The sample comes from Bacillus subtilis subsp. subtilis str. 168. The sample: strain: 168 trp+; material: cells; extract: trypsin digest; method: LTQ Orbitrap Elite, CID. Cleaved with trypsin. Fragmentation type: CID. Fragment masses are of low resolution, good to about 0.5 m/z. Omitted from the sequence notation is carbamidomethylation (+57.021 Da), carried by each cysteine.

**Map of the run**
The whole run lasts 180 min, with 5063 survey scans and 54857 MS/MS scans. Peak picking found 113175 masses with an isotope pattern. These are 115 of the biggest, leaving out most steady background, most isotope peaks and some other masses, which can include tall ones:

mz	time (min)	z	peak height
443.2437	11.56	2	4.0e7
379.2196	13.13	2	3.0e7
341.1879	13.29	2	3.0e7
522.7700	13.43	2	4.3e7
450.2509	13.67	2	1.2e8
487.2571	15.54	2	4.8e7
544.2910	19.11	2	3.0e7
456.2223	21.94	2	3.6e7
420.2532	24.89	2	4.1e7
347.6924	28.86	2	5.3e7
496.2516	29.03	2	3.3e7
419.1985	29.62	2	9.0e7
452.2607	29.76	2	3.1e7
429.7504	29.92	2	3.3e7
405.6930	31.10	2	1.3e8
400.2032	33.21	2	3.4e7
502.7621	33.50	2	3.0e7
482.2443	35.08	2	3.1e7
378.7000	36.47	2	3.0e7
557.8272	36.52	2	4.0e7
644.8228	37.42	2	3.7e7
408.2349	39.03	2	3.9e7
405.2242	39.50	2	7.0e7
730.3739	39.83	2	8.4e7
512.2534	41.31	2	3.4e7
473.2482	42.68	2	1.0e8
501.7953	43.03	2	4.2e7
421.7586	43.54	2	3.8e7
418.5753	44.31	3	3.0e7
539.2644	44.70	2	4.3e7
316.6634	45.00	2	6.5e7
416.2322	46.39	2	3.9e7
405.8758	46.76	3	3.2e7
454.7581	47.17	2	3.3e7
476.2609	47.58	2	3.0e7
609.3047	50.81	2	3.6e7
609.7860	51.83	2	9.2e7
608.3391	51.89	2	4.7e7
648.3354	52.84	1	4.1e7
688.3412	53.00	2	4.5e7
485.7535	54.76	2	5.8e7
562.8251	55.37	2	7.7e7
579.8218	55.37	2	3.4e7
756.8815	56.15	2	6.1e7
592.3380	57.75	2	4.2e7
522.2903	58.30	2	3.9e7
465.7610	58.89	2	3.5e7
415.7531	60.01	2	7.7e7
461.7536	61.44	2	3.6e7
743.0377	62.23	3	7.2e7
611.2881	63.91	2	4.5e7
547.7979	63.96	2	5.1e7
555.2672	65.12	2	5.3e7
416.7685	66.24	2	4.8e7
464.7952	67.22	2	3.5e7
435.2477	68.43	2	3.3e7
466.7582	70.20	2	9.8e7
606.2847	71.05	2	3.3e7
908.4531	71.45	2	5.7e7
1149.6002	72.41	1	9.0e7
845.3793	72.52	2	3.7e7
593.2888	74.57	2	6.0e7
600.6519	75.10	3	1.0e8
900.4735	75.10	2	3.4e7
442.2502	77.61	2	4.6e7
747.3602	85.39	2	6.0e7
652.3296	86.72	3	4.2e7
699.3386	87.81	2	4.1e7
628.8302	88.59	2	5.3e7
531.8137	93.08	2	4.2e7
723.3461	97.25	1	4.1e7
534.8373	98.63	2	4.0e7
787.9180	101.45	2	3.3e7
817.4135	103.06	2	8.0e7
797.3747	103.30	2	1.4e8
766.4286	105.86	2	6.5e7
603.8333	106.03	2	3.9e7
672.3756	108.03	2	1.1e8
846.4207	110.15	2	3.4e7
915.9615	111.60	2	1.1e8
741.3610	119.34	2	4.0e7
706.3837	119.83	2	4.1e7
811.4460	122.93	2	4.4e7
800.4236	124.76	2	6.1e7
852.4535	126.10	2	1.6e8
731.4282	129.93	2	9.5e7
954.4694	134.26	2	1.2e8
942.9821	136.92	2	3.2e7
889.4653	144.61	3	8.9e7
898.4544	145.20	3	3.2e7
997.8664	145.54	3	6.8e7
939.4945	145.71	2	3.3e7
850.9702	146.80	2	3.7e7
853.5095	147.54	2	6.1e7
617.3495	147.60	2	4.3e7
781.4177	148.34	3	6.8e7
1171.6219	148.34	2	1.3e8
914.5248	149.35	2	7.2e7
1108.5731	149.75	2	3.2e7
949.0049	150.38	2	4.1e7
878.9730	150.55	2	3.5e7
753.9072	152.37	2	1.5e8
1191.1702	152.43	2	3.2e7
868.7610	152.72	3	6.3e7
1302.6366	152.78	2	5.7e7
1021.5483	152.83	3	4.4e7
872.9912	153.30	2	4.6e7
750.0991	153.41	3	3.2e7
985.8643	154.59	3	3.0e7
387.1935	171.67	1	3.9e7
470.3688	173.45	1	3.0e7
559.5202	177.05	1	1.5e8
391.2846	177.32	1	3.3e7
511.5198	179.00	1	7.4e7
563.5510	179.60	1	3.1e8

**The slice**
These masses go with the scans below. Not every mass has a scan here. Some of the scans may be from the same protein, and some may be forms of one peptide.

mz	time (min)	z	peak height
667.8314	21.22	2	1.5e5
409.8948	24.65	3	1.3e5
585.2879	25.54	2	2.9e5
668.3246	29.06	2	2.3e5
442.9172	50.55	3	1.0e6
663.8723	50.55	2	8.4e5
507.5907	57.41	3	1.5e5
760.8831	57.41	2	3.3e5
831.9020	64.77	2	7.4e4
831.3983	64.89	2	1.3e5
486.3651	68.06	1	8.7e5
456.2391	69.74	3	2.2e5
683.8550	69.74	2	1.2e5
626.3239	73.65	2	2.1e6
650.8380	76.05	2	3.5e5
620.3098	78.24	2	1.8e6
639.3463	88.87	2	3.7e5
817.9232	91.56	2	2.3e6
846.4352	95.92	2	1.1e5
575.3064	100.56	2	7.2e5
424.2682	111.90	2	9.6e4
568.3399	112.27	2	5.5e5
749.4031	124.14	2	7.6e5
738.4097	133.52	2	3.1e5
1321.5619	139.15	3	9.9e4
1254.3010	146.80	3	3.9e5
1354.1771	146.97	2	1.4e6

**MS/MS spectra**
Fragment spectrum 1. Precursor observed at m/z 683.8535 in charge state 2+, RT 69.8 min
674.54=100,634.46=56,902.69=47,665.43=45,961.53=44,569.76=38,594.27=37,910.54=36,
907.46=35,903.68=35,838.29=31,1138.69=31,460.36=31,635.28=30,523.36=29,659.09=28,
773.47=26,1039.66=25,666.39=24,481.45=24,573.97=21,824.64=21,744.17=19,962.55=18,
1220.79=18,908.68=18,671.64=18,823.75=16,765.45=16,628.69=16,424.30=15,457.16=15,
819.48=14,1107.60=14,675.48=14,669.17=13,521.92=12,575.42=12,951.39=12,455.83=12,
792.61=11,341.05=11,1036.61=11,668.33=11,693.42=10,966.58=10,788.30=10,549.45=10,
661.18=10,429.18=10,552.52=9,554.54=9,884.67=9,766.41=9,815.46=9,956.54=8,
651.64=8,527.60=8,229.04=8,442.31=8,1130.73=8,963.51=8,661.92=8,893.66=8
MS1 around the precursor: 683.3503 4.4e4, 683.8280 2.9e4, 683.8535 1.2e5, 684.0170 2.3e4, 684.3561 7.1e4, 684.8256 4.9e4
Annotated peaks: 229.04 b2, 442.31 y4-H2O, 455.83 y8++, 457.16 b4, 460.36 y4, 569.76 y10++, 575.42 y5, 594.27 b5, 674.54 y6, 675.48 y6 isotope, 693.42 b6, 773.47 y7, 792.61 b7, 893.66 y8-NH3, 907.46 b8, 910.54 y8, 1036.61 b9, 1039.66 y9, 1107.60 b10, 1138.69 y10, 1220.79 b11
ID: PMVEHVVDEALK (near certain)
From: Bifunctional protein GlmU (glmU, P14192)

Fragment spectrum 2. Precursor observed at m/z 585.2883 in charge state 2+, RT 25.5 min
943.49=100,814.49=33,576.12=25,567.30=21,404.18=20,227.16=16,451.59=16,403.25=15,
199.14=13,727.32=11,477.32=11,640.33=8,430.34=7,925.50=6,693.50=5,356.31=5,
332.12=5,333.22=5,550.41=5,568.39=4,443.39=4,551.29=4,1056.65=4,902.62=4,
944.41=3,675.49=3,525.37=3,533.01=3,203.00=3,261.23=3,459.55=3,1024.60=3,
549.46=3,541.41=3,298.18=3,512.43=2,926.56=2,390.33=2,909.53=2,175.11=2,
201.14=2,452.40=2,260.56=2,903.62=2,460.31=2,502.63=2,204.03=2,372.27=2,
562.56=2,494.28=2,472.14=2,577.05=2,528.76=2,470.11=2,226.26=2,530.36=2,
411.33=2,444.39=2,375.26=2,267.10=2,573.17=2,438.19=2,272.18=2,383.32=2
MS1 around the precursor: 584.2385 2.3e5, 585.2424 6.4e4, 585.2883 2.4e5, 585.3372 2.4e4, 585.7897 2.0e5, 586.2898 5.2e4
Annotated peaks: 199.14 a2, 227.16 b2, 261.23 y2, 356.31 b3, 372.27 y3-H2O, 390.33 y3, 443.39 b4, 444.39 b4 isotope, 477.32 y4, 512.43 b5-H2O, 530.36 b5, 576.12 precursor-H2O++, 640.33 y5, 675.49 b6-H2O, 693.50 b6, 727.32 y6, 814.49 y7, 909.53 b8, 925.50 y8-H2O, 943.49 y8, 944.41 y8 isotope, 1056.65 y9
ID: IIESSYSENK (near certain)
From: SPbeta prophage-derived sublancin-168-processing and transport ATP-binding protein SunT (sunT, P68579)

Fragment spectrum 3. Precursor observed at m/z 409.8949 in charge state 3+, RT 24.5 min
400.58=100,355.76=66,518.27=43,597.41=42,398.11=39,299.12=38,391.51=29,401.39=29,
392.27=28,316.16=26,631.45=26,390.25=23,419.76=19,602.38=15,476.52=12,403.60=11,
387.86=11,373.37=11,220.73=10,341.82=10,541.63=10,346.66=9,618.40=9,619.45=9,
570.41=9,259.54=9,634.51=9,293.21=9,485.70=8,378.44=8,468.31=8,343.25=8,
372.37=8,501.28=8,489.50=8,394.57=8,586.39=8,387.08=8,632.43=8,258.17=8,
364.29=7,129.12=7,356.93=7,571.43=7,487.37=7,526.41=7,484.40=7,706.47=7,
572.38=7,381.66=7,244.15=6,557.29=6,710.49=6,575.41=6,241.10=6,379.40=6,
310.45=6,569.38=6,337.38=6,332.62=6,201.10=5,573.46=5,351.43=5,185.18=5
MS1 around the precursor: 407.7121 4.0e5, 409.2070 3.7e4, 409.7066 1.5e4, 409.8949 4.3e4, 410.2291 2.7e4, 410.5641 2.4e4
Annotated peaks: 129.12 y1-H2O, 244.15 y2-NH3, 258.17 b2, 299.12 b5++, 316.16 y5++, 355.76 b6++, 390.25 y3, 419.76 b7++, 468.31 b4, 484.40 b8++, 485.70 y8++, 501.28 y4-NH3, 518.27 y4, 541.63 b9++, 597.41 b5, 631.45 y5, 632.43 y5 isotope, 710.49 b6
ID: TRPLELQENK (near certain)
From: SPbeta prophage-derived sublancin-168-processing and transport ATP-binding protein SunT (sunT, P68579)

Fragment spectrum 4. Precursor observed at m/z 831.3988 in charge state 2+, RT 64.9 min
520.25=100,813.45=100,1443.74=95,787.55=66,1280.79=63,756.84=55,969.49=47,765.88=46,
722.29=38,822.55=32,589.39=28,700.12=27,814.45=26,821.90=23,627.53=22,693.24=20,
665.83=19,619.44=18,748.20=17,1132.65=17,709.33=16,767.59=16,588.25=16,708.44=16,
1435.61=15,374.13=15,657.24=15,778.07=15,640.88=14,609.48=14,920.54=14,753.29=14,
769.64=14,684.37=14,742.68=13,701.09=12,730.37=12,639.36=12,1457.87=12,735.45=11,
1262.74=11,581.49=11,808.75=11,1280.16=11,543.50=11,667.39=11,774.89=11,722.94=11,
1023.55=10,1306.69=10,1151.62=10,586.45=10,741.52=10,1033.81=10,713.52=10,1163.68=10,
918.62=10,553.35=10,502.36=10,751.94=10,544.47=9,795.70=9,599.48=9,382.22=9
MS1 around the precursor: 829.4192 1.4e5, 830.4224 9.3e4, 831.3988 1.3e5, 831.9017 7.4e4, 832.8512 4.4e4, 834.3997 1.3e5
Against scan 2, the neutral mass is about 492.22 Da heavier. Shared peaks include scan 2's b6. Moved by the same mass: that scan's y2 to 753.29 (y6 here), y4 to 969.49 (y8 here), y5 to 1132.65 (y9 here), y7 to 1306.69 (y11 here), y8 to 1435.61 (y12 here).
Annotated peaks: 382.22 y3, 502.36 a5, 639.36 y5, 693.24 b6, 722.29 b12++, 735.45 y6-H2O, 753.29 y6, 765.88 b13++ or y13-H2O++, 774.89 y13++, 822.55 precursor-H2O++, 969.49 y8, 1023.55 b9, 1132.65 y9, 1151.62 b10, 1262.74 b11-H2O, 1280.79 b11, 1306.69 y11, 1435.61 y12, 1443.74 b12
ID: IIESSYSENKEYSI (near certain)
From: SPbeta prophage-derived sublancin-168-processing and transport ATP-binding protein SunT (sunT, P68579)

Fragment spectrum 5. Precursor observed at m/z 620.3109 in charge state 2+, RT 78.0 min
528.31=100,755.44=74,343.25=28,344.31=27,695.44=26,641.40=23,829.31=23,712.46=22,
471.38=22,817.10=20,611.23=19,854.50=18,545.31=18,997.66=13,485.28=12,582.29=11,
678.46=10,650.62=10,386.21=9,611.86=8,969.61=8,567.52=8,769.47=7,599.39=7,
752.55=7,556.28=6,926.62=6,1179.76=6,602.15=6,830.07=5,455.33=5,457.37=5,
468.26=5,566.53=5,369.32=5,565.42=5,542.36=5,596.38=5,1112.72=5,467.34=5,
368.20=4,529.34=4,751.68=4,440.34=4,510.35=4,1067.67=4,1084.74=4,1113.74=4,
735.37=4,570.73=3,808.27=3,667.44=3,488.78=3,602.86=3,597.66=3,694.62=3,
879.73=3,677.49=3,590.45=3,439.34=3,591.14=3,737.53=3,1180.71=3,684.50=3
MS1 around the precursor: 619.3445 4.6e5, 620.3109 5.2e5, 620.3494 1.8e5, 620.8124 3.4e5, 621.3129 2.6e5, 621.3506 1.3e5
Annotated peaks: 368.20 b4-H2O, 386.21 b4, 457.37 a5, 467.34 b5-H2O, 468.26 b5-NH3, 471.38 y4, 485.28 b5, 510.35 y5-H2O, 528.31 y5, 529.34 y5 isotope, 542.36 y10++, 582.29 b6-NH3, 599.39 b6, 611.23 precursor-H2O++, 641.40 y6, 695.44 b7-NH3, 712.46 b7, 755.44 y7, 769.47 b8, 854.50 y8, 969.61 y9, 1067.67 b11-NH3, 1084.74 b11
ID: VGNDVNIGPFAH (near certain)
From: Bifunctional protein GlmU (glmU, P14192)

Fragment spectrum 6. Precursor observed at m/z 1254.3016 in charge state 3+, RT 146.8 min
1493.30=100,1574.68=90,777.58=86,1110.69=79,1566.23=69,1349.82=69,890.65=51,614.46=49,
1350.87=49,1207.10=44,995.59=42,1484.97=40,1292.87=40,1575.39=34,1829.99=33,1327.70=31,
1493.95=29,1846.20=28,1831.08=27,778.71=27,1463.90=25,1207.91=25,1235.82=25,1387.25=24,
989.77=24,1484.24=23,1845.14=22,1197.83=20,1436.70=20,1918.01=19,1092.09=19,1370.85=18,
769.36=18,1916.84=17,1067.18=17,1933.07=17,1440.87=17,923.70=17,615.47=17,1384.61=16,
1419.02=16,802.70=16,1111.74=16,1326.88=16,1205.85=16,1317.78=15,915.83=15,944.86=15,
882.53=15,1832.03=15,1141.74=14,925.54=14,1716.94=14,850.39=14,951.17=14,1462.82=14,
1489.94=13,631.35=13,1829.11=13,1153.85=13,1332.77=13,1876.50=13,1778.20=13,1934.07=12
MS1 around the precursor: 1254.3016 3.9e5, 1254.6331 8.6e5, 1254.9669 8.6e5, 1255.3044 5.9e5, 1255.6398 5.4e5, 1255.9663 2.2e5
Annotated peaks: 614.46 y6, 615.47 y6 isotope, 769.36 b7, 777.58 y7, 778.71 y7 isotope, 882.53 b8, 890.65 y8, 915.83 b16++, 989.77 y9, 995.59 b9, 1110.69 b10, 1111.74 b10 isotope, 1197.83 b22-H2O++, 1205.85 y11, 1292.87 y12, 1332.77 y13-NH3, 1349.82 y13, 1350.87 y13 isotope, 1462.82 y14, 1574.68 b29++, 1716.94 b15, 1829.99 b16, 1831.08 b16 isotope, 1845.14 y18, 1846.20 y18 isotope
ID: HMQN[+0.9840]GVTLIDPMNTYISPDAVIGSDTVIYPGTVIK (likely); alternatively HMQ[+0.9840]NGVTLIDPMNTYISPDAVIGSDTVIYPGTVIK (long shot)
The fragments leave the site open.
From: Bifunctional protein GlmU (glmU, P14192), if the peptide is right

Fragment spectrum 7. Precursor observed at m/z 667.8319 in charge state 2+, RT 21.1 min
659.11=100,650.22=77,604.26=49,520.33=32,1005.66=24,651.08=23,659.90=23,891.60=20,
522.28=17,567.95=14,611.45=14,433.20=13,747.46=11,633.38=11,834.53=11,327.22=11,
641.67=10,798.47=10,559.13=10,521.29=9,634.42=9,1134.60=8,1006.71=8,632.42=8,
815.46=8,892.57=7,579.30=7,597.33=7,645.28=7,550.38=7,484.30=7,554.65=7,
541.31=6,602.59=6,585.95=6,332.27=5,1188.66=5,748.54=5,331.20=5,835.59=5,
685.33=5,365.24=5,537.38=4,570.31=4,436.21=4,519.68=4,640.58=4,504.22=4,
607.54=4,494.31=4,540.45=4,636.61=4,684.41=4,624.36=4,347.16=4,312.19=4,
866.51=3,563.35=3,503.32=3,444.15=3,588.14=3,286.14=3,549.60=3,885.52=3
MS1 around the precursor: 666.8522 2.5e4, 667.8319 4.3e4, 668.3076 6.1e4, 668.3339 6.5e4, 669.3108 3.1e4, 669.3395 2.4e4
Annotated peaks: 312.19 b3-H2O, 332.27 y3, 433.20 y4, 444.15 b4, 484.30 b5-NH3, 520.33 y5, 521.29 y5 isotope, 567.95 y11++, 570.31 b6-H2O, 611.45 y12++, 633.38 y6, 659.11 precursor-H2O++, 684.41 b7-H2O, 685.33 b7-NH3, 747.46 y7, 748.54 y7 isotope, 798.47 b8-NH3, 815.46 b8, 834.53 y8, 835.59 y8 isotope, 885.52 b9-NH3, 891.60 y9, 892.57 y9 isotope, 1005.66 y10, 1006.71 y10 isotope, 1134.60 y11, 1188.66 b12
ID: LSENGSNLSTGQK (near certain)
From: SPbeta prophage-derived sublancin-168-processing and transport ATP-binding protein SunT (sunT, P68579)

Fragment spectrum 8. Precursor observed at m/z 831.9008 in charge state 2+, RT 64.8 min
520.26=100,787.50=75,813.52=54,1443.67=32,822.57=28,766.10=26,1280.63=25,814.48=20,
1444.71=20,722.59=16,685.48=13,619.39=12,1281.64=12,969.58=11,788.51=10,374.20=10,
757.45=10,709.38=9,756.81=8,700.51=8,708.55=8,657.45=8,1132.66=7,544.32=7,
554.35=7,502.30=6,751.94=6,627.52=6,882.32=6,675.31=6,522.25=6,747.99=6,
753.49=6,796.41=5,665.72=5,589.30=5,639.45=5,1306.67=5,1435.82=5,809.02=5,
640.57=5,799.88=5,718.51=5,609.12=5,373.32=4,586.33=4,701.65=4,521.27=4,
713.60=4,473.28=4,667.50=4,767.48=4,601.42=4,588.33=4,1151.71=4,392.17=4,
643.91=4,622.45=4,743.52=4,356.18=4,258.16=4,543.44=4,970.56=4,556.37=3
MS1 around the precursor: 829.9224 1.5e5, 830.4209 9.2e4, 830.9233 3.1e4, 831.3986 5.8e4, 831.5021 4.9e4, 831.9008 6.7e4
Annotated peaks: 356.18 b3, 502.30 a5, 622.45 y5-NH3, 639.45 y5, 675.31 b6-H2O, 709.38 y12-H2O++, 718.51 y12++, 722.59 b12++, 753.49 y6, 766.10 b13++ or y13-H2O++, 822.57 precursor-H2O++, 969.58 y8, 970.56 y8 isotope, 1132.66 y9, 1151.71 b10, 1280.63 b11, 1281.64 b11 isotope, 1306.67 y11, 1435.82 y12, 1443.67 b12, 1444.71 b12 isotope
ID: IIESSYSENKEYSI picked at isotope +1 (near certain)
From: SPbeta prophage-derived sublancin-168-processing and transport ATP-binding protein SunT (sunT, P68579)

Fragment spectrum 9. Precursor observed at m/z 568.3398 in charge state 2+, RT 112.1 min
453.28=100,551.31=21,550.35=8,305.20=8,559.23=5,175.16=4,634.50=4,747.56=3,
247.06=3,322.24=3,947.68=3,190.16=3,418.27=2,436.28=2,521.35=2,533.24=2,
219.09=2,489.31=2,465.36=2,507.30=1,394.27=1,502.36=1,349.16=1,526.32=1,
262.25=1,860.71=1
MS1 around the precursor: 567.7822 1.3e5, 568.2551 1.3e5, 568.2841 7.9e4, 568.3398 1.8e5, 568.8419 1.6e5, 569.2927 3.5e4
Annotated peaks: 502.36 b5, 521.35 y4, 634.50 y5, 747.56 y6, 947.68 y8
ID: STSLLINFLK (very likely)
From: SPbeta prophage-derived sublancin-168-processing and transport ATP-binding protein SunT (sunT, P68579)

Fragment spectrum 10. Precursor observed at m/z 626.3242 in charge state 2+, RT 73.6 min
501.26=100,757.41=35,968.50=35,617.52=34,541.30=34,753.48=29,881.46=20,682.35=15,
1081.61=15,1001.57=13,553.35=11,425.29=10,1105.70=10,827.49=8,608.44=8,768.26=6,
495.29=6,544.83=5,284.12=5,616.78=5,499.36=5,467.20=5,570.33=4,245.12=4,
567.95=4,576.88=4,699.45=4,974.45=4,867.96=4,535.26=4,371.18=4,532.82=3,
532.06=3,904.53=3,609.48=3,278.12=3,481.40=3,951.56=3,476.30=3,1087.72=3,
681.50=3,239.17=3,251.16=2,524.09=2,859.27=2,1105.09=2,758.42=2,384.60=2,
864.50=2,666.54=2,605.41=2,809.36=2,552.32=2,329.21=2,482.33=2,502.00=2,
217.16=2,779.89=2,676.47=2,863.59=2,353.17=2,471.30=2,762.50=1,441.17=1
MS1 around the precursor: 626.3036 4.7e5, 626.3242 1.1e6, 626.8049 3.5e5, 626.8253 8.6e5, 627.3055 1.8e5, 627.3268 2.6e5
Annotated peaks: 278.12 y2, 284.12 b3, 371.18 b4, 425.29 y3, 481.40 b5-H2O, 499.36 b5, 535.26 y4-H2O, 541.30 y9++, 553.35 y4, 570.33 b6, 576.88 y10++, 617.52 precursor-H2O++, 681.50 b7-H2O, 682.35 y5, 699.45 b7, 753.48 y6, 827.49 b8, 864.50 y7-NH3, 881.46 y7, 951.56 y8-NH3, 968.50 y8, 974.45 b9, 1081.61 y9, 1087.72 b10-H2O, 1105.70 b10
ID: VALSQAEQFMK (near certain)
From: Bifunctional protein GlmU (glmU, P14192)

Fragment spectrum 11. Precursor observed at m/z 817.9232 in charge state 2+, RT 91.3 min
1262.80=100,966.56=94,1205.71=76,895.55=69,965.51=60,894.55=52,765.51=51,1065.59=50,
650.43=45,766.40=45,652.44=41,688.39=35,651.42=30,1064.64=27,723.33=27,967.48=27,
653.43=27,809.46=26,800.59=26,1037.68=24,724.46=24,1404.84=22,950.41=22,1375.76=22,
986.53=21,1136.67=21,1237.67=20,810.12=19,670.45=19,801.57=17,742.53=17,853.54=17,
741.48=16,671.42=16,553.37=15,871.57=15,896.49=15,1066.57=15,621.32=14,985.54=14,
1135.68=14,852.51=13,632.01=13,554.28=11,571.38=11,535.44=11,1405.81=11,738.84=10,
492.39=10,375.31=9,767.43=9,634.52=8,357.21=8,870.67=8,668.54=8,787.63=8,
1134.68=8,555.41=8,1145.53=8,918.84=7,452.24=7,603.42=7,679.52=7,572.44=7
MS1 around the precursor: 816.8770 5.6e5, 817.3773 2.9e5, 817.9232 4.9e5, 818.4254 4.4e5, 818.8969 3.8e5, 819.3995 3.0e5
Annotated peaks: 452.24 y4, 535.44 y5-H2O, 553.37 y5, 571.38 b6, 650.43 y6, 652.44 b7-H2O, 670.45 b7, 741.48 b8, 765.51 y7, 852.51 b9-H2O, 870.67 b9, 894.55 y8, 965.51 y9, 985.54 b10, 1064.64 y10, 1135.68 y11
ID: ATILTAVAEDPTGYGR (near certain)
From: a variant or close relative of Bifunctional protein GlmU (glmU, P14192)

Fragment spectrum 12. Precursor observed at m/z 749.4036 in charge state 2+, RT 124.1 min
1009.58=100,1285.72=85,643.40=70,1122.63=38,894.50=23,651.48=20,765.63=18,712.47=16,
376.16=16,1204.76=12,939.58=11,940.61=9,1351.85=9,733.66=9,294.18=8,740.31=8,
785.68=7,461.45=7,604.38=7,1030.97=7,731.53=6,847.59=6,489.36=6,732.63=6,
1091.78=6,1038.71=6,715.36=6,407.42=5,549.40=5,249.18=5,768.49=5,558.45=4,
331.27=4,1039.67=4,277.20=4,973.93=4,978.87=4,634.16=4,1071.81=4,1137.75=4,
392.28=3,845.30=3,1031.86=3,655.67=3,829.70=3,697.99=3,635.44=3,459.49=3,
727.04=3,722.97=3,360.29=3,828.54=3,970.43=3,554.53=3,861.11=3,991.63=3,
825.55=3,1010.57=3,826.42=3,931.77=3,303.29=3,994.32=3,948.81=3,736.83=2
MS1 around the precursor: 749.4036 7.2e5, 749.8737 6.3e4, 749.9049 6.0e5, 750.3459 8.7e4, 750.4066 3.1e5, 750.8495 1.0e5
Annotated peaks: 277.20 y2-NH3, 294.18 y2, 376.16 b3, 407.42 y3, 461.45 a4, 489.36 b4, 554.53 y4, 604.38 b5, 643.40 y10++, 651.48 y5, 715.36 b6-H2O, 733.66 b6, 765.63 y6, 847.59 b7, 894.50 y7, 991.63 y8-H2O, 1009.58 y8, 1010.57 y8 isotope, 1091.78 b9, 1122.63 y9, 1204.76 b10, 1285.72 y10, 1351.85 b11
ID: IVYIDENPFLFK (near certain)
From: SPbeta prophage-derived sublancin-168-processing and transport ATP-binding protein SunT (sunT, P68579)

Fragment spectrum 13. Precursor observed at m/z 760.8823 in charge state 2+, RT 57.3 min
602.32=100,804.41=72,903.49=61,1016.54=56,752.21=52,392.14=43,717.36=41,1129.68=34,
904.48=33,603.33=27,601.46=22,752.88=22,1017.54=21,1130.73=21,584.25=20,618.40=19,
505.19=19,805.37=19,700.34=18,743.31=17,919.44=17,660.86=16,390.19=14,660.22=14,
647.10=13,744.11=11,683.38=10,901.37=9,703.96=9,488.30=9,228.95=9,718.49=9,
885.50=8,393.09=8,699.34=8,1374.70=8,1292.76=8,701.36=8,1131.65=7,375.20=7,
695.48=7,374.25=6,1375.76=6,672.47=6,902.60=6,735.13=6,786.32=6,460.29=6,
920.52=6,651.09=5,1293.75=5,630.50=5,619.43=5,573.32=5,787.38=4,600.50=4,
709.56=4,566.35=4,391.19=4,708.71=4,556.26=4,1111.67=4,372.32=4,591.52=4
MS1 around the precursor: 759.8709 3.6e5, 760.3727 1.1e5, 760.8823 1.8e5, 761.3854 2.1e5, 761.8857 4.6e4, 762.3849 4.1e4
Annotated peaks: 228.95 b2, 372.32 y3-H2O, 374.25 b3-H2O, 375.20 b3-NH3, 390.19 y3, 391.19 y3 isotope, 392.14 b3, 393.09 b3 isotope, 488.30 b4-NH3 or y4-NH3, 505.19 y4 or b4, 556.26 y10-H2O++, 584.25 y5-H2O, 602.32 y5, 603.33 y5 isotope, 618.40 b5, 619.43 b5 isotope, 647.10 y11++, 700.34 b6-NH3 or y6-NH3, 703.96 y12++, 717.36 y6, 718.49 y6 isotope, 752.21 precursor-H2O++, 786.32 y7-H2O, 804.41 y7, 805.37 y7 isotope, 885.50 y8-H2O, 901.37 b8-H2O, 903.49 y8, 904.48 y8 isotope, 919.44 b8, 920.52 b8 isotope, 1016.54 y9, 1017.54 y9 isotope, 1111.67 y10-H2O, 1129.68 y10, 1130.73 y10 isotope, 1292.76 y11, 1293.75 y11 isotope, 1374.70 b12, 1375.76 b12 isotope
ID: NNYLLVSDPDKDK (near certain)
From: SPbeta prophage-derived sublancin-168-processing and transport ATP-binding protein SunT (sunT, P68579)

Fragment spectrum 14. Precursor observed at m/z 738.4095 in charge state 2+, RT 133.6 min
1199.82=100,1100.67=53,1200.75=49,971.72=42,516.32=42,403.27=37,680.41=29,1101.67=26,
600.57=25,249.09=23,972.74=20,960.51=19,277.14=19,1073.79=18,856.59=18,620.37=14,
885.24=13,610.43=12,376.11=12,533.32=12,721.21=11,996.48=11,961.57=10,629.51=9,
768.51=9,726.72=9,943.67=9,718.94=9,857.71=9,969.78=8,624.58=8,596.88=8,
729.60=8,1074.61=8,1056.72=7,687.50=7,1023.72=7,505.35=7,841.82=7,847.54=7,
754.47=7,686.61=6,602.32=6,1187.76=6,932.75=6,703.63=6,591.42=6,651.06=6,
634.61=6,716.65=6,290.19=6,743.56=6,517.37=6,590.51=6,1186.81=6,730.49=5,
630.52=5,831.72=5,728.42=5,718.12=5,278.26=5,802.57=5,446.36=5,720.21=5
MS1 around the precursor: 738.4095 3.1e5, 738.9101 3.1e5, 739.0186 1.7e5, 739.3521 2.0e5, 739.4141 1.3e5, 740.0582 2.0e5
Annotated peaks: 249.09 a2, 277.14 b2, 290.19 y2, 376.11 b3, 403.27 y3, 505.35 b4, 516.32 y4, 517.37 y4 isotope, 600.57 y10++, 602.32 b5-H2O, 620.37 b5, 629.51 y5, 630.52 y5 isotope, 729.60 precursor-H2O++, 743.56 y6, 847.54 b7, 856.59 y7, 857.71 y7 isotope, 943.67 b8-NH3, 960.51 b8, 961.57 b8 isotope, 971.72 y8, 972.74 y8 isotope, 1056.72 b9-NH3, 1073.79 b9, 1074.61 b9 isotope, 1100.67 y9, 1101.67 y9 isotope, 1186.81 b10, 1199.82 y10, 1200.75 y10 isotope
ID: YIVEDINLILDR (near certain)
From: SPbeta prophage-derived sublancin-168-processing and transport ATP-binding protein SunT (sunT, P68579)

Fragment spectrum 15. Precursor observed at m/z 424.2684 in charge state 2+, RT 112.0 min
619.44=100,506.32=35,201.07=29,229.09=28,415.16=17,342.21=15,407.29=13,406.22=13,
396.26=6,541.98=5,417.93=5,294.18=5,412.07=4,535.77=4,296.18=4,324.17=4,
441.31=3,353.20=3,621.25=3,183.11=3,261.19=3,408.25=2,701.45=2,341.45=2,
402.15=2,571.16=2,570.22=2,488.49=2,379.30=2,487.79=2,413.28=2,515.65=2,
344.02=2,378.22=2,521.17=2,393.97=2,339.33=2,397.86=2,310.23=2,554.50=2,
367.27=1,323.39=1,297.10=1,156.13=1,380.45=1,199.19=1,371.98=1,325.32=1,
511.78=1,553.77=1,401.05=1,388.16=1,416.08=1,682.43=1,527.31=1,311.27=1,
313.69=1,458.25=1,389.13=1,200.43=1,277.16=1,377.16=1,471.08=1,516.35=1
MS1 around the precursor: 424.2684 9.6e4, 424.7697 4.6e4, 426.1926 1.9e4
Annotated peaks: 201.07 a2, 229.09 b2, 294.18 y2, 324.17 b3-H2O, 342.21 b3, 407.29 y3, 408.25 y3 isotope, 415.16 precursor-H2O++, 441.31 b4, 506.32 y4, 619.44 y5, 701.45 b6
ID: DLIVIFK (near certain)
From: SPbeta prophage-derived sublancin-168-processing and transport ATP-binding protein SunT (sunT, P68579)

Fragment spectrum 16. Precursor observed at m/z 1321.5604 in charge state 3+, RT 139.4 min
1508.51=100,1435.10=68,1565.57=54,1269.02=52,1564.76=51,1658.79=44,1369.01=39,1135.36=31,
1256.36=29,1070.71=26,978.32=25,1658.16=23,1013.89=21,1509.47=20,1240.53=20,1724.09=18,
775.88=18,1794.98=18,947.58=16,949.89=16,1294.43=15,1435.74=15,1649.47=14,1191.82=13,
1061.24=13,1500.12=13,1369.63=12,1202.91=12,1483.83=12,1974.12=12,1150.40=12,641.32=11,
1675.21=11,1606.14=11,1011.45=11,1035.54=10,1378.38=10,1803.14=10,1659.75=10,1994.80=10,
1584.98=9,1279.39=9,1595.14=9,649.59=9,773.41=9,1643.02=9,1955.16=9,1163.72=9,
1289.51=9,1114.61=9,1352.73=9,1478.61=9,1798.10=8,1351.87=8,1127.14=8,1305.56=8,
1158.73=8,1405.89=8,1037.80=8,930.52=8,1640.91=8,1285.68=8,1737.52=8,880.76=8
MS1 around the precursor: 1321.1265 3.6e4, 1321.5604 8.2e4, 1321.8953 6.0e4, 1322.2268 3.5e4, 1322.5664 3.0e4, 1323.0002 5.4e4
Annotated peaks: 775.88 y12++, 947.58 b8, 1013.89 y16++, 1135.36 y18++, 1435.10 y23++, 1508.51 y24++, 1565.57 y25++, 1658.16 y27++ or b27++, 1724.09 y28++
ID: ENLCMGEIFDQNEIEN[+0.9840]ACIMSQCHEFICNLDK (long shot); alternatively ENLCMGEIFDQNEIENACIMSQCHEFICN[+0.9840]LDK (long shot); alternatively ENLCMGEIFDQNEIENACIMSQCHEFICNLDK picked at isotope +1 (long shot); alternatively ENLCMGEIFDQNEIENACIMSQ[+0.9840]CHEFICNLDK (long shot)
Deamidation and a 13C precursor both add about 1 Da.
From: SPbeta prophage-derived sublancin-168-processing and transport ATP-binding protein SunT (sunT, P68579), if the peptide is right

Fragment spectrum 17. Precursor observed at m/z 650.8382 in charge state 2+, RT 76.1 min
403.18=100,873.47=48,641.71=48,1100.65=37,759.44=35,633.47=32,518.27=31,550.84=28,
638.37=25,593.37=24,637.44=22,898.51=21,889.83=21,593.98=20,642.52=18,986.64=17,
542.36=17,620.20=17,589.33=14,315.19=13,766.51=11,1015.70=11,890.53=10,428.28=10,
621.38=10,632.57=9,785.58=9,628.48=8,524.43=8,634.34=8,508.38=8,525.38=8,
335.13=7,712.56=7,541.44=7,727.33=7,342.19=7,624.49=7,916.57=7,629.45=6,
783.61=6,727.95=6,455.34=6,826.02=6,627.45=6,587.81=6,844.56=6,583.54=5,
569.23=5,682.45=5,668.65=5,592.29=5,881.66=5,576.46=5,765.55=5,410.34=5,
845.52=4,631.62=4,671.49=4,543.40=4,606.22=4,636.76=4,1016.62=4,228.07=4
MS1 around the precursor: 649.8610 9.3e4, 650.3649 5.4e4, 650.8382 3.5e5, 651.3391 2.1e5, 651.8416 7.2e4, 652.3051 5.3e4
Annotated peaks: 315.19 b3, 403.18 y3, 410.34 b4-H2O, 428.28 b4, 518.27 y4, 524.43 b5-H2O, 542.36 b5, 543.40 b5 isotope, 550.84 y10++, 589.33 y5, 627.45 a6, 637.44 b6-H2O, 638.37 b6-NH3, 641.71 precursor-H2O++, 712.56 b7, 759.44 y7, 765.55 b8-H2O, 766.51 b8-NH3, 783.61 b8, 873.47 y8, 898.51 b9, 986.64 y9, 1100.65 y10
ID: TVNLNIGADPMR (near certain)
From: SPbeta prophage-derived sublancin-168-processing and transport ATP-binding protein SunT (sunT, P68579)

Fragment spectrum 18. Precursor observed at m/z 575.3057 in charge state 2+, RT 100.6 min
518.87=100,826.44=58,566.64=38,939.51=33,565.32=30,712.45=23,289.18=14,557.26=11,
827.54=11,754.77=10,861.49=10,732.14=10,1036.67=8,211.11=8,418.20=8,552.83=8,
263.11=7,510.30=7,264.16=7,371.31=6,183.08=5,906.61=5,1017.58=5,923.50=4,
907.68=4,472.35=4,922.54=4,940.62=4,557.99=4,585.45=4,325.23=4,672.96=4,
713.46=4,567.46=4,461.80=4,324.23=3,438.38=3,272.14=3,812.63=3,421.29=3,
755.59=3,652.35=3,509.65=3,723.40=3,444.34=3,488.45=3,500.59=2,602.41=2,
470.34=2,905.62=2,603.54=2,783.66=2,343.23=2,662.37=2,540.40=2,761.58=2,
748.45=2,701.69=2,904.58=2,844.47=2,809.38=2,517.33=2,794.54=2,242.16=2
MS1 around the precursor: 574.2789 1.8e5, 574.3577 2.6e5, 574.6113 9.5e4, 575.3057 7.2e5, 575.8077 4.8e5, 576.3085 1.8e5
Annotated peaks: 211.11 b2, 272.14 y2-NH3, 289.18 y2, 324.23 b3, 418.20 y3, 421.29 b4-NH3, 438.38 b4, 470.34 y7++, 518.87 y8++, 565.32 y4, 566.64 precursor-H2O++, 585.45 b5, 712.45 y5, 713.46 y5 isotope, 809.38 y6-NH3, 826.44 y6, 827.54 y6 isotope, 844.47 b7-NH3, 861.49 b7, 922.54 y7-NH3, 939.51 y7, 940.62 y7 isotope, 1036.67 y8
ID: LPINFFENR (near certain)
From: SPbeta prophage-derived sublancin-168-processing and transport ATP-binding protein SunT (sunT, P68579)

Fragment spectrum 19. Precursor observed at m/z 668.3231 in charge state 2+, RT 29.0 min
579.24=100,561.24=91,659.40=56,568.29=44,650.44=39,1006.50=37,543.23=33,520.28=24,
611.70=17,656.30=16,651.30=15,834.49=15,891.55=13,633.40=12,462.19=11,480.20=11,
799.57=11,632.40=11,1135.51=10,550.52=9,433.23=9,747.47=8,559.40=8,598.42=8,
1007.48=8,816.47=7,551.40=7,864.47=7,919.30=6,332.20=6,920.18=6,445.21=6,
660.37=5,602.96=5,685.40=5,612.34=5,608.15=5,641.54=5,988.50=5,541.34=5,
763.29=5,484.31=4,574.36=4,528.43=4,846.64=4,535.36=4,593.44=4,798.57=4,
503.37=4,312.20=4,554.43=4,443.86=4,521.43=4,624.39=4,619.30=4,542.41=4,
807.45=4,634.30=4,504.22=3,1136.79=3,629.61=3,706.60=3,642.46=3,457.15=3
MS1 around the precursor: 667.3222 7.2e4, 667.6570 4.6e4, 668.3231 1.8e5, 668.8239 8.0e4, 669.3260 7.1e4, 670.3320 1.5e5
Against scan 7, this peptide measures about 0.98 Da heavier. Shared peaks include that scan's y4, y5, y6, y7, y8, y9, y11++ and y12++.
Annotated peaks: 312.20 b3-H2O, 332.20 y3, 433.23 y4, 445.21 b4, 484.31 b5-H2O, 503.37 y5-NH3, 520.28 y5, 521.43 y5 isotope, 559.40 y11-H2O++, 561.24 a6, 568.29 y11++, 611.70 y12++, 633.40 y6, 634.30 y6 isotope, 659.40 precursor-H2O++, 685.40 b7-H2O, 747.47 y7, 834.49 y8, 891.55 y9, 988.50 y10-H2O, 1006.50 y10, 1007.48 y10 isotope, 1135.51 y11
ID: LSEN[+0.9840]GSNLSTGQK (near certain)
From: SPbeta prophage-derived sublancin-168-processing and transport ATP-binding protein SunT (sunT, P68579)

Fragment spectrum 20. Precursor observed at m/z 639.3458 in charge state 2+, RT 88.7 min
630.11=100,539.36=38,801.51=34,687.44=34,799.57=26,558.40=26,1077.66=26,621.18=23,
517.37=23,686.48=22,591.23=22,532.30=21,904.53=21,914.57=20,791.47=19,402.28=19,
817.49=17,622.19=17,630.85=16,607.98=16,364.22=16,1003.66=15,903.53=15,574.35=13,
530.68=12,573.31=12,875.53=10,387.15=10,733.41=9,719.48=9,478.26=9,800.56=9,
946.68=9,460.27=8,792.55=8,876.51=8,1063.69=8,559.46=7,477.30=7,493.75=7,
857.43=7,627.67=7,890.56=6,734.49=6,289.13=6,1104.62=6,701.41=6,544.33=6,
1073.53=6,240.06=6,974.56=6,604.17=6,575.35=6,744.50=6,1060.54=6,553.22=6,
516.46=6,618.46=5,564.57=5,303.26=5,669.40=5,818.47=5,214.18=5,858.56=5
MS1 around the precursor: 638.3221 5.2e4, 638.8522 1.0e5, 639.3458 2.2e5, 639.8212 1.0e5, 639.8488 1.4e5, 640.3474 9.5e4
Annotated peaks: 289.13 y2, 364.22 b3, 402.28 y3, 477.30 b4, 517.37 y4, 539.36 y9++, 573.31 b5-H2O, 574.35 b5-NH3, 575.35 b5-NH3 isotope, 591.23 b5, 630.11 precursor-H2O++, 669.40 y6-H2O, 687.44 y6, 744.50 b7-NH3, 801.51 y7, 876.51 b8, 914.57 y8, 1060.54 y9-NH3, 1077.66 y9
ID: SIYLNGLDINR (near certain)
From: SPbeta prophage-derived sublancin-168-processing and transport ATP-binding protein SunT (sunT, P68579)

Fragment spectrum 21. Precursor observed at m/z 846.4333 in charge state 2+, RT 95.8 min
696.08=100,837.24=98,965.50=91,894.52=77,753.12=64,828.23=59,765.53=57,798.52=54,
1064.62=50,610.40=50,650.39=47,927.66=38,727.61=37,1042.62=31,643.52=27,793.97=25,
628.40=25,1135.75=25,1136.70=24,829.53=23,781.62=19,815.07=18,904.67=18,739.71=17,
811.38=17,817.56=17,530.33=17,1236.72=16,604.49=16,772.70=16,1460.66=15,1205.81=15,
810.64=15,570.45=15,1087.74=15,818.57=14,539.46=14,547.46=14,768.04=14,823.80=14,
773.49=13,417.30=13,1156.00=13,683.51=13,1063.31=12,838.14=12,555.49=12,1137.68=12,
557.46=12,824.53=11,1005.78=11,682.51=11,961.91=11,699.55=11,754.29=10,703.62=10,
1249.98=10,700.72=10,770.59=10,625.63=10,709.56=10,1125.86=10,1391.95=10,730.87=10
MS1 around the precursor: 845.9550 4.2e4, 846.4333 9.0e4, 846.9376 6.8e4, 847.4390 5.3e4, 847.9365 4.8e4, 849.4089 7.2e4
Annotated peaks: -
ID: no reliable match

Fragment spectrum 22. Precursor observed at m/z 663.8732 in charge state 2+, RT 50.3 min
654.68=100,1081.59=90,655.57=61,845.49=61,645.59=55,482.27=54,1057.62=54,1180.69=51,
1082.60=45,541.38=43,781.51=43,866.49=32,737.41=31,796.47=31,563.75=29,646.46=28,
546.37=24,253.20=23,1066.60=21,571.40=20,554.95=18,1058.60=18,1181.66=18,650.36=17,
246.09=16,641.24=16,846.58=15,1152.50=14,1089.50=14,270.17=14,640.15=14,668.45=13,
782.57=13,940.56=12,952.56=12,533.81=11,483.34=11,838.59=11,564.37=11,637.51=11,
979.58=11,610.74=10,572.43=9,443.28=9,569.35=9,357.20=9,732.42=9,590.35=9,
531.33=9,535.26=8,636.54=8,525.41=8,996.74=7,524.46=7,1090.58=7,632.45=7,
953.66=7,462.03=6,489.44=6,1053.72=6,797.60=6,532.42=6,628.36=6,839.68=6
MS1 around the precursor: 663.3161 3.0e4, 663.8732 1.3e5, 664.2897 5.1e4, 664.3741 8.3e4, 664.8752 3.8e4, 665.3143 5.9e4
Annotated peaks: 246.09 y2, 253.20 b2-NH3, 270.17 b2, 357.20 y3-H2O, 482.27 b4, 483.34 b4 isotope, 489.44 y4, 541.38 a5 or b10++, 546.37 y5, 569.35 b5, 650.36 b6-H2O, 654.68 precursor-H2O++, 668.45 b6, 781.51 b7, 782.57 b7 isotope, 838.59 b8, 839.68 b8 isotope, 845.49 y8, 846.58 y8 isotope, 952.56 b9, 953.66 b9 isotope, 1053.72 a10, 1057.62 y10, 1058.60 y10 isotope, 1081.59 b10, 1082.60 b10 isotope, 1180.69 b11, 1181.66 b11 isotope
ID: IRPDSVIGNEVK (near certain)
From: Bifunctional protein GlmU (glmU, P14192)

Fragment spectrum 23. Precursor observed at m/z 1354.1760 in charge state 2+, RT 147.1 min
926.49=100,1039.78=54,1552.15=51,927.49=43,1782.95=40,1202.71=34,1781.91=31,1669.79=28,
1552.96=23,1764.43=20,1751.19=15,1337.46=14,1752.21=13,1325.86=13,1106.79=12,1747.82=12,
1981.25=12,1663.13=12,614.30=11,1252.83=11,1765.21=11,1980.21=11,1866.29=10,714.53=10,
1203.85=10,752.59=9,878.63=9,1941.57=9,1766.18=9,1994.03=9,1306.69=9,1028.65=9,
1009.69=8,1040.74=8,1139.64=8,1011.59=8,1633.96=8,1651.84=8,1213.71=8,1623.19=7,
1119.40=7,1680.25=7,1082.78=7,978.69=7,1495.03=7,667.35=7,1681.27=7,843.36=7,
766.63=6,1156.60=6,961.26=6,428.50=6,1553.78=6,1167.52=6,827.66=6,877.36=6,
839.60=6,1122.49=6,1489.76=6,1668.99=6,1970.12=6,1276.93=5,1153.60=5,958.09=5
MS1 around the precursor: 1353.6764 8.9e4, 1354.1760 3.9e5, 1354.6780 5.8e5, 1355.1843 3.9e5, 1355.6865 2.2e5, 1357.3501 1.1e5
Annotated peaks: 428.50 b4, 614.30 b6, 714.53 y6, 843.36 b8, 926.49 y8, 927.49 y8 isotope, 1011.59 b10-NH3, 1028.65 b10, 1039.78 y9, 1040.74 y9 isotope, 1139.64 b11-NH3, 1156.60 b11, 1202.71 y10, 1203.85 y10 isotope, 1213.71 b12, 1495.03 y12, 1552.15 y13, 1552.96 y13 isotope, 1651.84 b15-NH3, 1668.99 b15, 1751.19 y15, 1752.21 y15 isotope, 1781.91 b16, 1782.95 b16 isotope, 1980.21 y17, 1981.25 y17 isotope, 1994.03 b18
ID: AIDQVSNDNAQGEYYLPDVIEILK (near certain)
From: Bifunctional protein GlmU (glmU, P14192)

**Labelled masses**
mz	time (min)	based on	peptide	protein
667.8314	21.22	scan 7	LSENGSNLSTGQK	sunT
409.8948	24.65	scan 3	TRPLELQENK	sunT
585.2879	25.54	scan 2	IIESSYSENK	sunT
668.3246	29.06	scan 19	LSEN[+0.9840]GSNLSTGQK	sunT
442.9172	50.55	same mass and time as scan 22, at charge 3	IRPDSVIGNEVK	glmU
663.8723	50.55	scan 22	IRPDSVIGNEVK	glmU
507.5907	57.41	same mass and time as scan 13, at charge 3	NNYLLVSDPDKDK	sunT
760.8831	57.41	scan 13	NNYLLVSDPDKDK	sunT
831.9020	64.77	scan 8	IIESSYSENKEYSI picked at isotope +1	sunT
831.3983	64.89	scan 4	IIESSYSENKEYSI	sunT
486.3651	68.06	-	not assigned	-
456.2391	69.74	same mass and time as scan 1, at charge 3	PMVEHVVDEALK	glmU
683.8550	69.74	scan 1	PMVEHVVDEALK	glmU
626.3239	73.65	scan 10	VALSQAEQFMK	glmU
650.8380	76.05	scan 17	TVNLNIGADPMR	sunT
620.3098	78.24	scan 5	VGNDVNIGPFAH	glmU
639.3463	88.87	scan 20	SIYLNGLDINR	sunT
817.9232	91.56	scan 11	ATILTAVAEDPTGYGR	a variant or close relative of glmU
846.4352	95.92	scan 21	not assigned	-
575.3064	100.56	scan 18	LPINFFENR	sunT
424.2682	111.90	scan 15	DLIVIFK	sunT
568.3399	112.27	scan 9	STSLLINFLK	sunT
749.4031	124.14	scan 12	IVYIDENPFLFK	sunT
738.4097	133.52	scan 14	YIVEDINLILDR	sunT
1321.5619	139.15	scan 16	ENLCMGEIFDQNEIEN[+0.9840]ACIMSQCHEFICNLDK (only a guess)	sunT, if the peptide is right
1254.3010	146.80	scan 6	HMQN[+0.9840]GVTLIDPMNTYISPDAVIGSDTVIYPGTVIK (uncertain)	glmU, if the peptide is right
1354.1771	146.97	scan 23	AIDQVSNDNAQGEYYLPDVIEILK	glmU

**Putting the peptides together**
- Scans 1, 5, 10, 11, 22 and 23: 6 peptides of Bifunctional protein GlmU (glmU, P14192) or of its close relatives. Scan 6 may belong here too.
- Scans 2, 3, 4, 7, 8, 9, 12, 13, 14, 15, 17, 18, 19 and 20: 12 peptides of SPbeta prophage-derived sublancin-168-processing and transport ATP-binding protein SunT (sunT, P68579). These scans cover residues 53-59, 65-74, 106-118, 252-260, 343-352, 485-508, 539-549, 559-570, 612-624 and 692-705 of its 705 residues. Scan 16 may belong here too.